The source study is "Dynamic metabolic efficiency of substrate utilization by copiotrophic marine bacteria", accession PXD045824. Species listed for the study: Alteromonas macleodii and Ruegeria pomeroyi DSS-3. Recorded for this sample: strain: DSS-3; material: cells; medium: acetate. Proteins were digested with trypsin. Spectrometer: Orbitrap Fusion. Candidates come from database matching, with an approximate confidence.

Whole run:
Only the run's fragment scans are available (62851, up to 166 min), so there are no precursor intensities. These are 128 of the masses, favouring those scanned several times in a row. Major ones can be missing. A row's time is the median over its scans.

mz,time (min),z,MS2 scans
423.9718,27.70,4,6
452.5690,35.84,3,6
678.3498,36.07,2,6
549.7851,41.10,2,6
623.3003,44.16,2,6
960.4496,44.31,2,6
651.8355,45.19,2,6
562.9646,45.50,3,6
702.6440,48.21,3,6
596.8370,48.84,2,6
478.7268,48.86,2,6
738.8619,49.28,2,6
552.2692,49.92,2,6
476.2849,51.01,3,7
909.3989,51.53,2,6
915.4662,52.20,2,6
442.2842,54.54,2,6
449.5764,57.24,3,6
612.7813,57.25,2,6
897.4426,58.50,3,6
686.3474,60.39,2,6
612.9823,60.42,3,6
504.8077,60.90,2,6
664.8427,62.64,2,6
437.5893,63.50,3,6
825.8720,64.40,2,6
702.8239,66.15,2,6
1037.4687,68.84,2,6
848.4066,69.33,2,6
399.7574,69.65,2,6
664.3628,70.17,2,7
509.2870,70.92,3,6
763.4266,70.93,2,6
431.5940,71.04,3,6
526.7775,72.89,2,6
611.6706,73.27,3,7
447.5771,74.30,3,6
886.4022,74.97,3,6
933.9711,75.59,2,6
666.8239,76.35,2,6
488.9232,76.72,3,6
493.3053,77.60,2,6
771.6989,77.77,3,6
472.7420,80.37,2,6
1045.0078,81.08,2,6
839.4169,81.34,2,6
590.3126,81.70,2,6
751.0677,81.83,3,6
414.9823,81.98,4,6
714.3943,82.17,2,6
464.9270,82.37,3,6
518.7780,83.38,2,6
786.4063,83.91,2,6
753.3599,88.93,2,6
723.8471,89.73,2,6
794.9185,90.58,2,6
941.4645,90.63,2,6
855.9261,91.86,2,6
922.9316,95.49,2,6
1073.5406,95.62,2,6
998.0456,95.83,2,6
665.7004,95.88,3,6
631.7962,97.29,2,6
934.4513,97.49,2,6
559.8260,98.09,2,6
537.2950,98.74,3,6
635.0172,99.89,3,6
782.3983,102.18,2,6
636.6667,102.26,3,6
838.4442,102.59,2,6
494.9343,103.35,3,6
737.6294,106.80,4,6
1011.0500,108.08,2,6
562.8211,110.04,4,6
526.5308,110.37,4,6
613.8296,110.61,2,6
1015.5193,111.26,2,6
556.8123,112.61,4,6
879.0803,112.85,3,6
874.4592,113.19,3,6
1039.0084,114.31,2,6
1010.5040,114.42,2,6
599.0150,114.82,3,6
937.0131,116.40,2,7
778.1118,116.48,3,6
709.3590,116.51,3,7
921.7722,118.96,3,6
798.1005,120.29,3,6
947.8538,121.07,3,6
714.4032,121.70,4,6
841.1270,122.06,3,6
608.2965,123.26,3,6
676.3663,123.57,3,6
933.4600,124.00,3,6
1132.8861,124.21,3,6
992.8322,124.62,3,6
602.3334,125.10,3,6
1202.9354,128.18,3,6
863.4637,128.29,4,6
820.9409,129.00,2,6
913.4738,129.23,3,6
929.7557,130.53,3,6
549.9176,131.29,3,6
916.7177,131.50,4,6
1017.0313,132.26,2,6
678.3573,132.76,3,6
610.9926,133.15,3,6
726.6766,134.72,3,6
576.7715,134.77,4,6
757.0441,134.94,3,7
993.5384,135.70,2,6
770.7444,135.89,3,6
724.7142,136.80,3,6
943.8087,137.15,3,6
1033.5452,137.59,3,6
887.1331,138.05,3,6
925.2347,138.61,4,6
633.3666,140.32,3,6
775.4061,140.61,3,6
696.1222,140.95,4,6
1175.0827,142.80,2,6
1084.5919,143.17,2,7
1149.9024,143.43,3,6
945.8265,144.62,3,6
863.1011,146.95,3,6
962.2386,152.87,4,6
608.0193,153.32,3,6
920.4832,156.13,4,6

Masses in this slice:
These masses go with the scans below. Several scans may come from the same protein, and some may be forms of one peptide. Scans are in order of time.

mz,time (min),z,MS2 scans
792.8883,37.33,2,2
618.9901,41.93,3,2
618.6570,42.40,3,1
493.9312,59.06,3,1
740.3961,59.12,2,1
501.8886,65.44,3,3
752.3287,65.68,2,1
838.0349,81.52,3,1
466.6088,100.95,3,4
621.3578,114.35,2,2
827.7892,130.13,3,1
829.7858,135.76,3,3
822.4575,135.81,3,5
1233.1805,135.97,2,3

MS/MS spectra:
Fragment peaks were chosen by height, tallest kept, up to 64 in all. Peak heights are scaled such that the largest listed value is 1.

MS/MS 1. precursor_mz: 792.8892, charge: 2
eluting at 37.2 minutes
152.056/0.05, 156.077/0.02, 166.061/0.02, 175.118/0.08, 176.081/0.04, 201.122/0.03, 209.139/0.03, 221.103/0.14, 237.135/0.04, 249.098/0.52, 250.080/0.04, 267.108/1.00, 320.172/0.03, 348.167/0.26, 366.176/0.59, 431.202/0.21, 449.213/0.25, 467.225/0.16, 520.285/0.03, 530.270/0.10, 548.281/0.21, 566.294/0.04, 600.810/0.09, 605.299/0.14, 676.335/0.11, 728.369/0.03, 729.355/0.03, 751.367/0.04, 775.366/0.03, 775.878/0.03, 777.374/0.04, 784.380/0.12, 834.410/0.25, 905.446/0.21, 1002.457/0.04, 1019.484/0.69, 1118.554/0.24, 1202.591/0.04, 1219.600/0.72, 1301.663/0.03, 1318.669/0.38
Matched peaks: 175.118 = y_1; 548.281 = y_6; 605.299 = y_7; 676.335 = y_8; 834.410 = y_10; 905.446 = y_11; 1019.484 = y_12; 1118.554 = y_13; 1219.600 = y_14; 1318.669 = y_15; 728.369 = y_16++; 267.108 = b_2; 366.176 = b_3; 467.225 = b_4; 566.294 = b_5; 751.367 = b_7; 530.270 = y_6-H2O; 1002.457 = y_12-NH3; 249.098 = b_2-H2O; 348.167 = b_3-H2O; 449.213 = b_4-H2O; 784.380 = p-NH3++; 201.122 = int(VT); 209.139 = int(HV-CO); 237.135 = int(HV)
Peptide call: EHVTVNAGTAGGGGTTR
Match probability: 99%

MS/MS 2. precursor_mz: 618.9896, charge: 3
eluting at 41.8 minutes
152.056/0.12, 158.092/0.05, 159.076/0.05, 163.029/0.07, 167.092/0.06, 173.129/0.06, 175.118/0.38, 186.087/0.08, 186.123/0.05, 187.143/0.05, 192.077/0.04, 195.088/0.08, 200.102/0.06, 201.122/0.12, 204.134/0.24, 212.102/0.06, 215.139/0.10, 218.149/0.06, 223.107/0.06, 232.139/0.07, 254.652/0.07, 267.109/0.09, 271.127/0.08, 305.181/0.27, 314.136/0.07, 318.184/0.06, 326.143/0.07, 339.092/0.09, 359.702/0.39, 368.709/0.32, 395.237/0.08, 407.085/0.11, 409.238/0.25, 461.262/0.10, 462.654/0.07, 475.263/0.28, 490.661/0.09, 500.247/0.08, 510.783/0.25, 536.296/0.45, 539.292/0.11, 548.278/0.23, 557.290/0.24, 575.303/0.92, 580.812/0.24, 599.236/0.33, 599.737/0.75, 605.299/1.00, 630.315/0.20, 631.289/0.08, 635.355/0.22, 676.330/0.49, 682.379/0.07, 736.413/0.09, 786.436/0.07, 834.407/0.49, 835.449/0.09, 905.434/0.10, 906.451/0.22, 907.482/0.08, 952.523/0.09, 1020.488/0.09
Matched peaks: 175.118 = y_1; 548.278 = y_6; 605.299 = y_7; 676.330 = y_8; 834.407 = y_10; 905.434 = y_11; 536.296 = b_4; 635.355 = b_5; 318.184 = b_5++; 736.413 = b_6; 368.709 = b_6++; 475.263 = b_8++; 510.783 = b_9++; 539.292 = b_10++; 158.092 = y_1-NH3; 359.702 = b_6-H2O++; 409.238 = b_7-H2O++; 580.812 = b_11-H2O++; 159.076 = int(GT); 173.129 = int(VT-CO); 186.087 = int(NA); 201.122 = int(VT); 267.109 = int(EH)
Peptide call: IREHVTVNAGTAGGGGTTR selected as M+1
Match probability: 99%

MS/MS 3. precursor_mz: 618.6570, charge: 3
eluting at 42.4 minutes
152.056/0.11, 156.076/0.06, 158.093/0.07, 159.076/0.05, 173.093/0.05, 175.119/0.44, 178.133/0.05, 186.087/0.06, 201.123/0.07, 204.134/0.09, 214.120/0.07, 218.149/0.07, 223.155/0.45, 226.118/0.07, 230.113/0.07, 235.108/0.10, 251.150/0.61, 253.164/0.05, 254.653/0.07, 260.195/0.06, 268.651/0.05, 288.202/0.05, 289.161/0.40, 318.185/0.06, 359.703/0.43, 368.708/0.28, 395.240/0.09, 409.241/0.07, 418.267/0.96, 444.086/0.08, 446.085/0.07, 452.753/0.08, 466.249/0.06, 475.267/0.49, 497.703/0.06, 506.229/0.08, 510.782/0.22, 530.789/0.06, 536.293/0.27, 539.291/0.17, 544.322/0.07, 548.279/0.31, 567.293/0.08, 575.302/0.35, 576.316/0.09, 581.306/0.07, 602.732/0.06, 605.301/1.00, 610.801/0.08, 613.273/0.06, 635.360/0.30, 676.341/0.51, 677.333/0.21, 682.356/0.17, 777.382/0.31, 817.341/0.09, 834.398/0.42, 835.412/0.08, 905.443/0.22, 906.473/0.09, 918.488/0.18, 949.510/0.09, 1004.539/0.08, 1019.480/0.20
Compared with scan 1, this peptide measures about 269.19 Da heavier. The peaks in common include scan 1's y_1, y_6, y_7, y_8, y_10, y_11 and y_12. Shifted by that mass: scan 1's b_2 to 536.293 (b_4 here), b_3 to 635.360 (b_5 here).
Matched peaks: 175.119 = y_1; 548.279 = y_6; 605.301 = y_7; 676.341 = y_8; 777.382 = y_9; 834.398 = y_10; 905.443 = y_11; 1019.480 = y_12; 536.293 = b_4; 268.651 = b_4++; 635.360 = b_5; 318.185 = b_5++; 368.708 = b_6++; 949.510 = b_8; 475.267 = b_8++; 510.782 = b_9++; 539.291 = b_10++; 682.356 = b_14++; 158.093 = y_1-NH3; 253.164 = b_2-NH3; 359.703 = b_6-H2O++; 409.241 = b_7-H2O++; 530.789 = b_10-NH3++; 581.306 = b_11-NH3++; 159.076 = int(GT); 173.093 = int(TA); 186.087 = int(NA); 201.123 = int(VT); 214.120 = int(VN); 230.113 = int(AGT)
Peptide call: IREHVTVNAGTAGGGGTTR
Match probability: 99%

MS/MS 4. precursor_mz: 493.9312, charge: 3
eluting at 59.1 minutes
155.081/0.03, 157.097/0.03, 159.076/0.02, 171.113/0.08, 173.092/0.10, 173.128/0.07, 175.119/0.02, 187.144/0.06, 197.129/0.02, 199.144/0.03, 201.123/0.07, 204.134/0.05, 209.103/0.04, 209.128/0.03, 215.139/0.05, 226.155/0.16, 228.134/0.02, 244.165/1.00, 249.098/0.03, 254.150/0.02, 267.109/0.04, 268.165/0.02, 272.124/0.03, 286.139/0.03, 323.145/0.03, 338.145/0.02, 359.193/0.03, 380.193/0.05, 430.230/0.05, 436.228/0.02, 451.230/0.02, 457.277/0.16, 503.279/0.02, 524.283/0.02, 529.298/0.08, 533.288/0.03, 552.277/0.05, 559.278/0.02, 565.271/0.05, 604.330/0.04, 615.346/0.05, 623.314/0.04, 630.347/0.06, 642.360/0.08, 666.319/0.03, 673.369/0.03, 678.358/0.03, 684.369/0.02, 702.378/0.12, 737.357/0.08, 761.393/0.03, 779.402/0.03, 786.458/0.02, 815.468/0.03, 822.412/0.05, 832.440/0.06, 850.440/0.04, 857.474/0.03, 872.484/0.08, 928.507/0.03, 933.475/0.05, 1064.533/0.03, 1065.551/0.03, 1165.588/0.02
Matched peaks: 244.165 = y_2; 359.193 = y_3; 430.230 = y_4; 529.298 = y_5; 630.347 = y_6; 857.474 = y_8; 928.507 = y_9; 533.288 = y_10++; 173.092 = b_2; 552.277 = b_5; 623.314 = b_6; 737.357 = b_7; 850.440 = b_8; 226.155 = y_2-H2O; 524.283 = y_10-H2O++; 155.081 = b_2-H2O; 268.165 = b_3-H2O; 933.475 = b_9-H2O; 173.128 = int(TV-CO); 187.144 = int(TL-CO); 197.129 = int(TL-H2O); 201.123 = int(TV); 209.103 = int(HA); 215.139 = int(TL); 228.134 = int(NL); 249.098 = int(EH-H2O); 267.109 = int(EH); 286.139 = int(VAD); 323.145 = int(HAN); 338.145 = int(EHA); 380.193 = int(LEH); 436.228 = int(HANL); 451.230 = int(LEHA)
Peptide call: ATLEHANLTVADPK
Match probability: 99%
Further peaks fit a co-eluting peptide: IGLSGTPGVGK/2 at m/z 493.29, with 171.113 = b_2; 204.134 = y_2; 457.277 = y_5; 615.346 = y_7; 702.378 = y_8; 872.484 = y_10

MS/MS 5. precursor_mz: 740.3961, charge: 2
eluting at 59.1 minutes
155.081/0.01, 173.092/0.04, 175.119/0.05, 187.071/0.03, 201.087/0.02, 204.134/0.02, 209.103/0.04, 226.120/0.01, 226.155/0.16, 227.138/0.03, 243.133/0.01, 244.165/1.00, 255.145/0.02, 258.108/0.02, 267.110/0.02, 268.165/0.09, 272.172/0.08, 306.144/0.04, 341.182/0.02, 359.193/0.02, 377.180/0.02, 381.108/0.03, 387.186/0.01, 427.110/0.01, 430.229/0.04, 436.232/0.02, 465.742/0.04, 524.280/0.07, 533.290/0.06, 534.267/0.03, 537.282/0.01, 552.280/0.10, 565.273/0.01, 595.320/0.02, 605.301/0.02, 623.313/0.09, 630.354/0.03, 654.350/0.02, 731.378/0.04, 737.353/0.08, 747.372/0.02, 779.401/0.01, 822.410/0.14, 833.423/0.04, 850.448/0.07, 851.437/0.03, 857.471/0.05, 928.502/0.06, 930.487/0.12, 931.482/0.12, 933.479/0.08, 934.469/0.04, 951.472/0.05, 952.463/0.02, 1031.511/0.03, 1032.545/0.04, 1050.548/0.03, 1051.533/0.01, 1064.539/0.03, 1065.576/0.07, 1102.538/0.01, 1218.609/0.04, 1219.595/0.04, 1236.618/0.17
The same neutral mass as scan 4, in a different charge state and at about the same time. The peaks in common include scan 4's b_8, y_2, y_3, y_4, y_6, y_8, y_9 and y_10++.
Matched peaks: 244.165 = y_2; 359.193 = y_3; 430.229 = y_4; 630.354 = y_6; 857.471 = y_8; 928.502 = y_9; 1065.576 = y_10; 533.290 = y_10++; 654.350 = y_12++; 173.092 = b_2; 552.280 = b_5; 623.313 = b_6; 737.353 = b_7; 850.448 = b_8; 951.472 = b_9; 1050.548 = b_10; 1236.618 = b_12; 226.155 = y_2-H2O; 227.138 = y_2-NH3; 341.182 = y_3-H2O; 524.280 = y_10-H2O++; 155.081 = b_2-H2O; 268.165 = b_3-H2O; 534.267 = b_5-H2O; 605.301 = b_6-H2O; 833.423 = b_8-NH3; 933.479 = b_9-H2O; 934.469 = b_9-NH3; 1032.545 = b_10-H2O; 1218.609 = b_12-H2O; 1219.595 = b_12-NH3; 595.320 = a_6; 731.378 = p-H2O++; 187.071 = int(AD); 209.103 = int(HA); 243.133 = int(LE); 267.110 = int(EH); 387.186 = int(TVAD); 436.232 = int(HANL)
Peptide call: ATLEHANLTVADPK
Match probability: 99%

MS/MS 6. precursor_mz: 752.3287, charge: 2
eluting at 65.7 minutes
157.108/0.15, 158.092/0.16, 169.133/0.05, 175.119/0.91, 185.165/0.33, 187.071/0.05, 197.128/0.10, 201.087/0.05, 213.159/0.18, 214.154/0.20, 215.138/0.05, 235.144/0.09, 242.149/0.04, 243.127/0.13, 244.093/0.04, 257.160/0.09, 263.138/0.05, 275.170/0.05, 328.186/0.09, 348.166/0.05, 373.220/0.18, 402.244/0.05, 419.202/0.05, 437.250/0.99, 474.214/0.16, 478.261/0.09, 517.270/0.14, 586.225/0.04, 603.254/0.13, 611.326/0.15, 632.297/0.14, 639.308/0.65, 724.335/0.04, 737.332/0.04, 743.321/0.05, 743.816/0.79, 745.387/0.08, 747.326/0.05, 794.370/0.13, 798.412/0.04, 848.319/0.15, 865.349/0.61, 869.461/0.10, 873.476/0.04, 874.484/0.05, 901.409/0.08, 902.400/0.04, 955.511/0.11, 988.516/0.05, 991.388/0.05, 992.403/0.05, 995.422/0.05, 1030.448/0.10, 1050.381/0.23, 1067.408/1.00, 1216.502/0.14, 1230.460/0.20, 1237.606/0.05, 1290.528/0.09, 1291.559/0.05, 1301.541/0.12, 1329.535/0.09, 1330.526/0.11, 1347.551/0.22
Matched peaks: 175.119 = y_1; 437.250 = y_3; 639.308 = y_5; 901.409 = y_7; 1030.448 = y_8; 1216.502 = y_10; 1347.551 = y_11; 474.214 = b_4; 603.254 = b_5; 865.349 = b_7; 1067.408 = b_9; 1230.460 = b_10; 1329.535 = b_11; 157.108 = y_1-H2O; 158.092 = y_1-NH3; 257.160 = y_2-NH3; 1330.526 = y_11-NH3; 586.225 = b_5-NH3; 848.319 = b_7-NH3; 1050.381 = b_9-NH3; 1301.541 = a_11; 743.321 = p-H2O++; 743.816 = p-NH3++; 187.071 = int(GE); 235.144 = int(YV-CO); 263.138 = int(YV)
Peptide call: RMGEEFDSDYVR
Match probability: 99%

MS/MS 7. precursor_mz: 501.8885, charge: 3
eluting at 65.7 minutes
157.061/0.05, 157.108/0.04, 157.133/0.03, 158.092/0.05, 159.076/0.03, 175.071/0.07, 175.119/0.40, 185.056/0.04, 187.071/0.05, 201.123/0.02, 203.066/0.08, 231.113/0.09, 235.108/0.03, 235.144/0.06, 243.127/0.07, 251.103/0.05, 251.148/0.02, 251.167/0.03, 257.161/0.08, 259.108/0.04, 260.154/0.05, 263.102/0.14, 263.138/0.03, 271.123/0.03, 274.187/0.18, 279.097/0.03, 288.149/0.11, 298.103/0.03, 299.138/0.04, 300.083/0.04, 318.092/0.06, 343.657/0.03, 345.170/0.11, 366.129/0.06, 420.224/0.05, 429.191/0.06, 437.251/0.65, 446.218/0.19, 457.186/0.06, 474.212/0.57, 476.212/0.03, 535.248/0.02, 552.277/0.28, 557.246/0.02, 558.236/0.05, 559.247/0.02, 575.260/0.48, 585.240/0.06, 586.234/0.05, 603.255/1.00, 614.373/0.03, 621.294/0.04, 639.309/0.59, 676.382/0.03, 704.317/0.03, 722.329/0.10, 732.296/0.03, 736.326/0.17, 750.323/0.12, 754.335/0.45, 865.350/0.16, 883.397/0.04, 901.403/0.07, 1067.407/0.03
Same neutral mass as scan 6, at another charge and at about the same time. Recurring here: scan 6's b_4, b_5, b_7, b_9, y_1, y_3, y_5 and y_7.
Matched peaks: 175.119 = y_1; 274.187 = y_2; 437.251 = y_3; 552.277 = y_4; 639.309 = y_5; 754.335 = y_6; 901.403 = y_7; 288.149 = b_2; 345.170 = b_3; 474.212 = b_4; 603.255 = b_5; 750.323 = b_6; 865.350 = b_7; 1067.407 = b_9; 157.108 = y_1-H2O; 158.092 = y_1-NH3; 257.161 = y_2-NH3; 420.224 = y_3-NH3; 535.248 = y_4-NH3; 621.294 = y_5-H2O; 736.326 = y_6-H2O; 883.397 = y_7-H2O; 271.123 = b_2-NH3; 457.186 = b_4-NH3; 585.240 = b_5-H2O; 586.234 = b_5-NH3; 260.154 = a_2; 446.218 = a_4; 575.260 = a_5; 722.329 = a_6; 159.076 = int(GE-CO); 175.071 = int(DS-CO); 185.056 = int(DS-H2O); 187.071 = int(GE); 203.066 = int(DS); 235.108 = int(FD-CO); 235.144 = int(YV-CO); 251.103 = int(DY-CO); 263.102 = int(FD); 263.138 = int(YV); 279.097 = int(DY); 300.083 = int(DSD-H2O); 318.092 = int(DSD); 366.129 = int(SDY)
Peptide call: RMGEEFDSDYVR
Match probability: 99%

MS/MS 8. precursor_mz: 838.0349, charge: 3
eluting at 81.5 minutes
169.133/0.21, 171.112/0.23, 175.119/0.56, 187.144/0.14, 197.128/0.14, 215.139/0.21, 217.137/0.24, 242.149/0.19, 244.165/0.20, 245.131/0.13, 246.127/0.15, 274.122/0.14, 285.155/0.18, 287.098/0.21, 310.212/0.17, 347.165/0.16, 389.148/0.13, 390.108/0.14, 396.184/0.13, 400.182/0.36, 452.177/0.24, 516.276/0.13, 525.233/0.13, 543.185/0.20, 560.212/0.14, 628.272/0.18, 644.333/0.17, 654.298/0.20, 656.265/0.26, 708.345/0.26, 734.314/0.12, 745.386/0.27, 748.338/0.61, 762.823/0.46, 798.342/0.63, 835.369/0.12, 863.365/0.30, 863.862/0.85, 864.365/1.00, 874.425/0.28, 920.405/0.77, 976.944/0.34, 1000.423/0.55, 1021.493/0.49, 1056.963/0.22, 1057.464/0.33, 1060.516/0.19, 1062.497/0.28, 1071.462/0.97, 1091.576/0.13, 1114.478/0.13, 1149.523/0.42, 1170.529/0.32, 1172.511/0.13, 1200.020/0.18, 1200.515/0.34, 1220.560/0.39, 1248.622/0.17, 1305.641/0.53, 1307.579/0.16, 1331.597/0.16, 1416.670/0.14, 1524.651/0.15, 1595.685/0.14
Matched peaks: 175.119 = y_1; 347.165 = y_3; 748.338 = y_6; 863.365 = y_7; 1000.423 = y_8; 1071.462 = y_9; 1170.529 = y_10; 1307.579 = y_11; 654.298 = y_11++; 734.314 = y_12++; 1524.651 = y_13; 762.823 = y_13++; 1595.685 = y_14; 798.342 = y_14++; 863.862 = y_15++; 920.405 = y_16++; 976.944 = y_17++; 1056.963 = y_18++; 1114.478 = y_19++; 171.112 = b_2; 285.155 = b_3; 400.182 = b_4; 560.212 = b_5; 543.185 = b_5-NH3; 656.265 = b_6-NH3; 217.137 = int(LM-CO); 242.149 = int(QL); 245.131 = int(LM); 246.127 = int(C[Carbamidomethyl]L-CO); 274.122 = int(C[Carbamidomethyl]L); 287.098 = int(GND); 389.148 = int(DC[Carbamidomethyl]L); 390.108 = int(NDC[Carbamidomethyl]); 864.365 = y_15++ 13C; 1057.464 = y_18++ 13C
Peptide call: IGNDC[Carbamidomethyl]LLMAGC[Carbamidomethyl]HVAHDC[Carbamidomethyl]QLGDR
Match probability: 99%

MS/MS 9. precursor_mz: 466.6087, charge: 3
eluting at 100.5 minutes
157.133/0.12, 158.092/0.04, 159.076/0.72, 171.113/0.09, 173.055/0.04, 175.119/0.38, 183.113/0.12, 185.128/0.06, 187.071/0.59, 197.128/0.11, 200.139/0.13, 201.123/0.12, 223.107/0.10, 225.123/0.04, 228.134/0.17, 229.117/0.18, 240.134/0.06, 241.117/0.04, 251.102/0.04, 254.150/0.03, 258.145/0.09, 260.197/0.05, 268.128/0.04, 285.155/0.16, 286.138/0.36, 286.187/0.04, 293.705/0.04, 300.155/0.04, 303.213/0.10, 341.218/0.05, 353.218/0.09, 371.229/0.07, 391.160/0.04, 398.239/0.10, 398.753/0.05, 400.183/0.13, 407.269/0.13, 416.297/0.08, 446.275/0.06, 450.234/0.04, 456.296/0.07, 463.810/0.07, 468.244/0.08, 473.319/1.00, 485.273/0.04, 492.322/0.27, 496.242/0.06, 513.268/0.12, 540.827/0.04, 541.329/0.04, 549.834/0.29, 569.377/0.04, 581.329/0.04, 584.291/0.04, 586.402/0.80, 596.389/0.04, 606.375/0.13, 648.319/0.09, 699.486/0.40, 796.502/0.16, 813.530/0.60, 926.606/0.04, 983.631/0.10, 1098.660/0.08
Matched peaks: 175.119 = y_1; 303.213 = y_2; 416.297 = y_3; 473.319 = y_4; 586.402 = y_5; 293.705 = y_5++; 699.486 = y_6; 813.530 = y_7; 407.269 = y_7++; 926.606 = y_8; 463.810 = y_8++; 983.631 = y_9; 492.322 = y_9++; 1098.660 = y_10; 549.834 = y_10++; 606.375 = y_11++; 187.071 = b_2; 300.155 = b_3; 158.092 = y_1-NH3; 286.187 = y_2-NH3; 200.139 = y_3-NH3++; 456.296 = y_4-NH3; 569.377 = y_5-NH3; 796.502 = y_7-NH3; 398.753 = y_7-NH3++; 540.827 = y_10-H2O++; 159.076 = a_2; 171.113 = int(GL); 173.055 = int(DG); 201.123 = int(LD-CO); 228.134 = int(LN); 229.117 = int(LD); 285.155 = int(GLN); 286.138 = int(LDG); 341.218 = int(LNL); 398.239 = int(GLNL); 400.183 = int(DGLN); 541.329 = y_10-H2O++ 13C
Peptide call: GELDGLNLIGLKR
Match probability: 99%

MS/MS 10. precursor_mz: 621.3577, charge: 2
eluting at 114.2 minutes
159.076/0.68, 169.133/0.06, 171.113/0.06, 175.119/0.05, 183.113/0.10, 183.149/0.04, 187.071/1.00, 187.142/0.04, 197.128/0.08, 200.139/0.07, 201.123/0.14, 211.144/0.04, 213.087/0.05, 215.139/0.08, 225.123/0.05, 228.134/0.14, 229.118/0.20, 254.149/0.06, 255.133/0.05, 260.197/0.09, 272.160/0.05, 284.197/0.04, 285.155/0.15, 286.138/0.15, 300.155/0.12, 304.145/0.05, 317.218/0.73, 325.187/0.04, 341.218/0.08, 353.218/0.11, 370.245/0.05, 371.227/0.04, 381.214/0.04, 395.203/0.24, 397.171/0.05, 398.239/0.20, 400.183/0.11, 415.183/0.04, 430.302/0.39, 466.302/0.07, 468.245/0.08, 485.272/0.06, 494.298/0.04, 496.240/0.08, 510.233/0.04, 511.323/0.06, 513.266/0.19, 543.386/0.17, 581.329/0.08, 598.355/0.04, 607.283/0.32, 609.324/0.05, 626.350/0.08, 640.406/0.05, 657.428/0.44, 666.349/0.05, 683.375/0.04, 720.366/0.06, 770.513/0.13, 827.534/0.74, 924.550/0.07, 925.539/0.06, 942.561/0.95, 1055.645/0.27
Against scan 9, the neutral mass is about 156.10 Da lighter. The peaks in common include scan 9's b_2 and b_3. Moved by the same mass: scan 9's y_3 to 260.197 (y_2 here), y_4 to 317.218 (y_3 here), y_5 to 430.302 (y_4 here), y_6 to 543.386 (y_5 here), y_7 to 657.428 (y_6 here).
Matched peaks: 260.197 = y_2; 317.218 = y_3; 430.302 = y_4; 543.386 = y_5; 657.428 = y_6; 770.513 = y_7; 827.534 = y_8; 942.561 = y_9; 1055.645 = y_10; 187.071 = b_2; 300.155 = b_3; 415.183 = b_4; 640.406 = y_6-NH3; 924.550 = y_9-H2O; 925.539 = y_9-NH3; 397.171 = b_4-H2O; 159.076 = a_2; 272.160 = a_3; 171.113 = int(GL); 200.139 = int(LN-CO); 201.123 = int(LD-CO); 228.134 = int(LN); 229.118 = int(LD); 284.197 = int(LIG); 285.155 = int(GLN); 286.138 = int(LDG); 341.218 = int(LNL); 398.239 = int(GLNL); 400.183 = int(DGLN)
Peptide call: GELDGLNLIGLK
Match probability: 99%
Further peaks fit a co-eluting peptide: ITTEDPLNNFIPDYGR/3 at m/z 622.31, with 175.119 = y_1; 215.139 = b_2; 395.203 = y_3; 510.233 = y_4; 607.283 = y_5; 720.366 = y_6

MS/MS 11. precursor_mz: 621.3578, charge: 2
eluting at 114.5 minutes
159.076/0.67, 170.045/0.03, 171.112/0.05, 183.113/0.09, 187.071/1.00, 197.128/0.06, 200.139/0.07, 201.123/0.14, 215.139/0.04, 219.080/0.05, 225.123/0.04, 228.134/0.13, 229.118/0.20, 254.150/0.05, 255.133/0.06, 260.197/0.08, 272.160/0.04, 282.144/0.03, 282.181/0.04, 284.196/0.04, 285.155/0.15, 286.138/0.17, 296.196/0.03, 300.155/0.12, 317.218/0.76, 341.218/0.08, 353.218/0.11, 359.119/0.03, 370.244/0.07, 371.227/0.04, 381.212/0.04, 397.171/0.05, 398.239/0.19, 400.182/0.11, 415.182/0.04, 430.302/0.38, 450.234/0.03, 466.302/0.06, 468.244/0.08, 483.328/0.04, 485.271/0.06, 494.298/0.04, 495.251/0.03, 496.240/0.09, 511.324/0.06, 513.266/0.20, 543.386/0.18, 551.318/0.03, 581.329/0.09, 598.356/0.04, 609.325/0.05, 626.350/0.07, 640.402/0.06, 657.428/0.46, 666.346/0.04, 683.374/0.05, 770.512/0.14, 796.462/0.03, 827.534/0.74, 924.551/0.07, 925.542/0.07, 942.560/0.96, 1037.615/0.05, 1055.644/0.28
Same precursor as scan 10 and at about the same time. Shared peaks include that scan's y_3, y_4, y_5, y_6, y_7, y_8, y_9 and y_10.
Matched peaks: 260.197 = y_2; 317.218 = y_3; 430.302 = y_4; 543.386 = y_5; 657.428 = y_6; 770.512 = y_7; 827.534 = y_8; 942.560 = y_9; 1055.644 = y_10; 187.071 = b_2; 300.155 = b_3; 415.182 = b_4; 640.402 = y_6-NH3; 924.551 = y_9-H2O; 925.542 = y_9-NH3; 282.144 = b_3-H2O; 397.171 = b_4-H2O; 159.076 = a_2; 272.160 = a_3; 171.112 = int(GL); 200.139 = int(LN-CO); 201.123 = int(LD-CO); 228.134 = int(LN); 229.118 = int(LD); 284.196 = int(LIG); 285.155 = int(GLN); 286.138 = int(LDG); 341.218 = int(LNL); 398.239 = int(GLNL); 400.182 = int(DGLN)
Peptide call: GELDGLNLIGLK
Match probability: 99%

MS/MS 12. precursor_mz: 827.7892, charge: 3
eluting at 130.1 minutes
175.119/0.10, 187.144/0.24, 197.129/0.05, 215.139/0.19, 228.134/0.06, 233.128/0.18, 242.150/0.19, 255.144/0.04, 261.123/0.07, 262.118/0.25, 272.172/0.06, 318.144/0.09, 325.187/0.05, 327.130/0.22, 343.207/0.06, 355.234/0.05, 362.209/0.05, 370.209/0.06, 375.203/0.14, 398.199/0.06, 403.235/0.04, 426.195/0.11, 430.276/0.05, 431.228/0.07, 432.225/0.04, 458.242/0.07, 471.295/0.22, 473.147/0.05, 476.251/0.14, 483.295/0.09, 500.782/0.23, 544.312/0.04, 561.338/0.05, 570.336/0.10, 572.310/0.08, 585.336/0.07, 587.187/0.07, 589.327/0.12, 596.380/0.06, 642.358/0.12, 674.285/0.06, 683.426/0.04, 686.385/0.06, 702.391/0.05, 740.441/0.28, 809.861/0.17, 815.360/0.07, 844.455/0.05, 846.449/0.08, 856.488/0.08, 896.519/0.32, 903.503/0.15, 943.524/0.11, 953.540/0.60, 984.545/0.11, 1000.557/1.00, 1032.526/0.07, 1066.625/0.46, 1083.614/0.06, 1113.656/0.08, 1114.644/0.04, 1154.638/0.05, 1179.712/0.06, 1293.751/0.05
Matched peaks: 175.119 = y_1; 272.172 = y_2; 343.207 = y_3; 570.336 = y_5; 683.426 = y_6; 740.441 = y_7; 903.503 = y_8; 1000.557 = y_9; 500.782 = y_9++; 242.150 = b_3; 355.234 = b_4; 483.295 = b_6; 596.380 = b_7; 844.455 = b_9; 943.524 = b_10; 255.144 = y_2-NH3; 362.209 = y_7-NH3++; 318.144 = int(PYG); 327.130 = int(PND); 426.195 = int(VPND); 431.228 = int(IPYG)
Peptide call: GAIIGALTM[Oxidation]VPNDVIPYGLVQAPR
Match probability: 99%

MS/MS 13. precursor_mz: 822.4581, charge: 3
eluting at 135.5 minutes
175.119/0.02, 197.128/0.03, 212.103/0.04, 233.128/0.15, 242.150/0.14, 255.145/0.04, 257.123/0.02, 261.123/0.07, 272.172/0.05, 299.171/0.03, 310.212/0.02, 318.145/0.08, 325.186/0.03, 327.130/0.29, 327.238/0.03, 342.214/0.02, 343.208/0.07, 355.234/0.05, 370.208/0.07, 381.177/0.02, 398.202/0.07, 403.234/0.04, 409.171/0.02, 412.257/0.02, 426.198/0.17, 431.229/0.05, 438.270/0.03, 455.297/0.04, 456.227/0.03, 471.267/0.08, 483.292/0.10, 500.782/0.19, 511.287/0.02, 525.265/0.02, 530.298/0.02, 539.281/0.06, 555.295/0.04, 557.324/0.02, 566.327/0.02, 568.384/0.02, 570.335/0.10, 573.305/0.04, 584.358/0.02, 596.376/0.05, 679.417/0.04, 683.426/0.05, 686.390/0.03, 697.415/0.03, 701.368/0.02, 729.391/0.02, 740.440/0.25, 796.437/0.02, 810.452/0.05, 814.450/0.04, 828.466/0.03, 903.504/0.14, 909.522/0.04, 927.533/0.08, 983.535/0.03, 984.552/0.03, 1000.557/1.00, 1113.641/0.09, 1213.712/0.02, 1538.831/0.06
Compared with scan 12, this peptide measures about 15.99 Da lighter. Shared peaks include that scan's y_2, y_3, y_5, y_6, y_7, y_8, y_9 and y_9++. Moved by the same mass: scan 12's b_9 to 828.466, b_10 to 927.533.
Matched peaks: 175.119 = y_1; 272.172 = y_2; 343.208 = y_3; 471.267 = y_4; 570.335 = y_5; 683.426 = y_6; 342.214 = y_6++; 740.440 = y_7; 903.504 = y_8; 1000.557 = y_9; 500.782 = y_9++; 1113.641 = y_10; 557.324 = y_10++; 1538.831 = y_14; 242.150 = b_3; 355.234 = b_4; 412.257 = b_5; 483.292 = b_6; 596.376 = b_7; 828.466 = b_9; 927.533 = b_10; 255.145 = y_2-NH3; 983.535 = y_9-NH3; 679.417 = b_8-H2O; 810.452 = b_9-H2O; 909.522 = b_10-H2O; 327.238 = a_4; 455.297 = a_6; 568.384 = a_7; 197.128 = int(VP); 212.103 = int(PN); 233.128 = int(PY-CO); 261.123 = int(PY); 299.171 = int(VQA); 310.212 = int(VIP); 318.145 = int(PYG); 327.130 = int(PND); 426.198 = int(VPND); 431.229 = int(IPYG); 530.298 = int(PYGLV); 539.281 = int(PNDVI)
Peptide call: GAIIGALTMVPNDVIPYGLVQAPR
Match probability: 99%

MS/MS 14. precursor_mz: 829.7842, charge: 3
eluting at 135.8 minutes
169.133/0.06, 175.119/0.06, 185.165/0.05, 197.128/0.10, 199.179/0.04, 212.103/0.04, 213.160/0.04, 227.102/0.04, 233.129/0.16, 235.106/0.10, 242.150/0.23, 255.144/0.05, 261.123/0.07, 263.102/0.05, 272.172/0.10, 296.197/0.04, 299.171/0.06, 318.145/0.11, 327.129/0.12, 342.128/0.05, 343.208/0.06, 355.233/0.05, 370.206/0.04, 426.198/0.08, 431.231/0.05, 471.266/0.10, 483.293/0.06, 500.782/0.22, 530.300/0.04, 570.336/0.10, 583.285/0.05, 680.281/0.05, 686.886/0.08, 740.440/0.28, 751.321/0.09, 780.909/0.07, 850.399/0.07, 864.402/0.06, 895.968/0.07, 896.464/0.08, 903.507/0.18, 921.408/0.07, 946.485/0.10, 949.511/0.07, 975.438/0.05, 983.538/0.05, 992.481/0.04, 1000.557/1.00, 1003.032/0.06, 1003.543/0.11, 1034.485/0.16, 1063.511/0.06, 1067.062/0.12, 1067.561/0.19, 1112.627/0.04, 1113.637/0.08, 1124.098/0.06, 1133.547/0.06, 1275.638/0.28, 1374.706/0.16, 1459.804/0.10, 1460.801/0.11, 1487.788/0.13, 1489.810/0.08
Relative to scan 13, the neutral mass is about 21.98 Da heavier. Recurring here: scan 13's y_3, y_4, y_5, y_7, y_8, y_9, y_9++ and y_10.
Matched peaks: 175.119 = y_1; 272.172 = y_2; 343.208 = y_3; 471.266 = y_4; 570.336 = y_5; 740.440 = y_7; 903.507 = y_8; 1000.557 = y_9; 500.782 = y_9++; 1113.637 = y_10; 780.909 = y_14++; 895.968 = y_16++; 946.485 = y_17++; 1003.032 = y_18++; 1067.062 = y_20++; 242.150 = b_3; 355.233 = b_4; 483.293 = b_6; 1275.638 = b_13; 1374.706 = b_14; 1487.788 = b_15; 255.144 = y_2-NH3; 983.538 = y_9-NH3; 1459.804 = a_15; 169.133 = int(VP-CO); 185.165 = int(VI-CO); 197.128 = int(VP); 212.103 = int(PN); 213.160 = int(VI); 233.129 = int(PY-CO); 261.123 = int(PY); 299.171 = int(VQA); 318.145 = int(PYG); 431.231 = int(IPYG); 530.300 = int(PYGLV); 896.464 = y_16++ 13C; 1003.543 = y_18++ 13C; 1067.561 = y_20++ 13C; 1460.801 = a_15 13C
Peptide call: GAIIGALTMVPNDVIPYGLVQAPR with a sodium ion in place of a proton (+21.982 Da) (unlocalised)
Match probability: 90%

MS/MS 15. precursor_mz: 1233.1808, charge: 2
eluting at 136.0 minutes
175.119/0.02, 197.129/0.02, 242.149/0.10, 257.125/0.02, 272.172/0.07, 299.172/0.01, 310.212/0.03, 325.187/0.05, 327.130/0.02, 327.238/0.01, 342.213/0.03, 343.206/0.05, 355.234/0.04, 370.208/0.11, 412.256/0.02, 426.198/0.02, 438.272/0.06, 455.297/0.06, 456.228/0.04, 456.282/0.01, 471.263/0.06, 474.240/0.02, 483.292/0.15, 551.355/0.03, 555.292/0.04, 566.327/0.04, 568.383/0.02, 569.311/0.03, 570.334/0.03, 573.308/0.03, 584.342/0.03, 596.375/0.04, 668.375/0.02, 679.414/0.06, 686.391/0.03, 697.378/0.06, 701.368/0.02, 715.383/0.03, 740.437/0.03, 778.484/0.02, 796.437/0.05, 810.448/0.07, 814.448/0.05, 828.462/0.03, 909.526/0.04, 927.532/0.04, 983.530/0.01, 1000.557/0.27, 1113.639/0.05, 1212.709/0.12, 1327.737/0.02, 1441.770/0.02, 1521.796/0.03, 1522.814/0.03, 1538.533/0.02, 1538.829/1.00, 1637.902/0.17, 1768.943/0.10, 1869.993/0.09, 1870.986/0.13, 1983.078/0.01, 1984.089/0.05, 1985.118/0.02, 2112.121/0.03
Same neutral mass as scan 13, in a different charge state and at about the same time. Shared peaks include scan 13's y_2, y_3, y_4, y_5, y_7, y_9, y_10 and y_14.
Matched peaks: 175.119 = y_1; 272.172 = y_2; 343.206 = y_3; 471.263 = y_4; 570.334 = y_5; 740.437 = y_7; 1000.557 = y_9; 1113.639 = y_10; 1212.709 = y_11; 1327.737 = y_12; 1441.770 = y_13; 1538.829 = y_14; 1637.902 = y_15; 1768.943 = y_16; 1869.993 = y_17; 1983.078 = y_18; 242.149 = b_3; 355.234 = b_4; 412.256 = b_5; 483.292 = b_6; 596.375 = b_7; 828.462 = b_9; 927.532 = b_10; 983.530 = y_9-NH3; 1521.796 = y_14-NH3; 679.414 = b_8-H2O; 810.448 = b_9-H2O; 909.526 = b_10-H2O; 327.238 = a_4; 455.297 = a_6; 568.383 = a_7; 197.129 = int(VP); 299.172 = int(VQA); 310.212 = int(VIP); 327.130 = int(PND); 426.198 = int(VPND); 1870.986 = y_17 13C
Peptide call: GAIIGALTMVPNDVIPYGLVQAPR
Match probability: 99%

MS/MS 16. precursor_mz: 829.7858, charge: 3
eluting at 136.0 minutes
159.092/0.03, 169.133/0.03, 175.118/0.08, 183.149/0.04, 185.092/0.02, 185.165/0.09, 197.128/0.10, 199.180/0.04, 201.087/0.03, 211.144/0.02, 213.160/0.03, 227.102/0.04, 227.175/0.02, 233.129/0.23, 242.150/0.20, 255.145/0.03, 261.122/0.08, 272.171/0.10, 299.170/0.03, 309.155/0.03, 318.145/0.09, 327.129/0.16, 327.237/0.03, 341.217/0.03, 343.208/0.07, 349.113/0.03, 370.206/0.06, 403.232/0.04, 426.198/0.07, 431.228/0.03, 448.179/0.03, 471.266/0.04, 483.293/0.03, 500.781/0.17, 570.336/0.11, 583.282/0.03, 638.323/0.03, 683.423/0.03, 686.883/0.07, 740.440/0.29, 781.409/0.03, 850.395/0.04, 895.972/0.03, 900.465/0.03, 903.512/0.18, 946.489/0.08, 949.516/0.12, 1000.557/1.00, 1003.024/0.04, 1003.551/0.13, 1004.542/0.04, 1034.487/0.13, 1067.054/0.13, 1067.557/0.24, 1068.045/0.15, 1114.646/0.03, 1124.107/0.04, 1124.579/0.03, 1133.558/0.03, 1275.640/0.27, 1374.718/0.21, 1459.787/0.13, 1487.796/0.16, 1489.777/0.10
The same precursor as scan 14 and at about the same time. Shared peaks include scan 14's y_7, y_8, y_9, y_9++, y_16++, y_17++, y_18++ and y_20++.
Matched peaks: 175.118 = y_1; 272.171 = y_2; 343.208 = y_3; 471.266 = y_4; 570.336 = y_5; 683.423 = y_6; 740.440 = y_7; 903.512 = y_8; 1000.557 = y_9; 500.781 = y_9++; 895.972 = y_16++; 946.489 = y_17++; 1003.024 = y_18++; 1067.054 = y_20++; 242.150 = b_3; 483.293 = b_6; 1275.640 = b_13; 1374.718 = b_14; 1487.796 = b_15; 255.145 = y_2-NH3; 1459.787 = a_15; 169.133 = int(VP-CO); 183.149 = int(IP-CO); 185.165 = int(VI-CO); 197.128 = int(VP); 199.180 = int(II-CO); 211.144 = int(IP); 213.160 = int(VI); 227.175 = int(II); 233.129 = int(PY-CO); 261.122 = int(PY); 299.170 = int(VQA); 318.145 = int(PYG); 341.217 = int(LVQ); 349.113 = int(PND[Cation:Na]); 431.228 = int(IPYG); 448.179 = int(VPND[Cation:Na]); 1067.557 = y_20++ 13C
Peptide call: GAIIGALTMVPNDVIPYGLVQAPR with a sodium ion in place of a proton (+21.982 Da); the site is not settled
Match probability: 90%

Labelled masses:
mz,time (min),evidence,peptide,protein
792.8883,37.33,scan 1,EHVTVNAGTAGGGGTTR,lpxA
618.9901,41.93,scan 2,IREHVTVNAGTAGGGGTTR selected as M+1,lpxA
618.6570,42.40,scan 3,IREHVTVNAGTAGGGGTTR,lpxA
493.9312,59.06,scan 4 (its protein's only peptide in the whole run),ATLEHANLTVADPK,Glyoxalase family protein (Q5LXA3) (rests on one peptide)
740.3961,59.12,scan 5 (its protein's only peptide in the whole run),ATLEHANLTVADPK,Glyoxalase family protein (Q5LXA3) (rests on one peptide)
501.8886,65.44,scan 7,RMGEEFDSDYVR,lpxA
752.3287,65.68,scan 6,RMGEEFDSDYVR,lpxA
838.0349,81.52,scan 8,IGNDC[Carbamidomethyl]LLMAGC[Carbamidomethyl]HVAHDC[Carbamidomethyl]QLGDR,lpxA
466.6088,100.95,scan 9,GELDGLNLIGLKR,lpxA
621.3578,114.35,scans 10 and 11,GELDGLNLIGLK,lpxA
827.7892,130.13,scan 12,GAIIGALTM[Oxidation]VPNDVIPYGLVQAPR,lpxA
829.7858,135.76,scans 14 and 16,GAIIGALTMVPNDVIPYGLVQAPR with a sodium ion in place of a proton (+21.982 Da); the site is not settled,lpxA
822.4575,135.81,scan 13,GAIIGALTMVPNDVIPYGLVQAPR,lpxA
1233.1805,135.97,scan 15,GAIIGALTMVPNDVIPYGLVQAPR,lpxA

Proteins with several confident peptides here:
- Scans 1, 2, 3, 6, 7, 8, 9, 10, 11, 12, 13, 14, 15 and 16: 7 peptides of Acyl-[acyl-carrier-protein]--UDP-N-acetylglucosamine O-acyltransferase (lpxA, Q5LSU3). These scans cover residues 88-128, 164-200 and 231-242 of its 261 residues.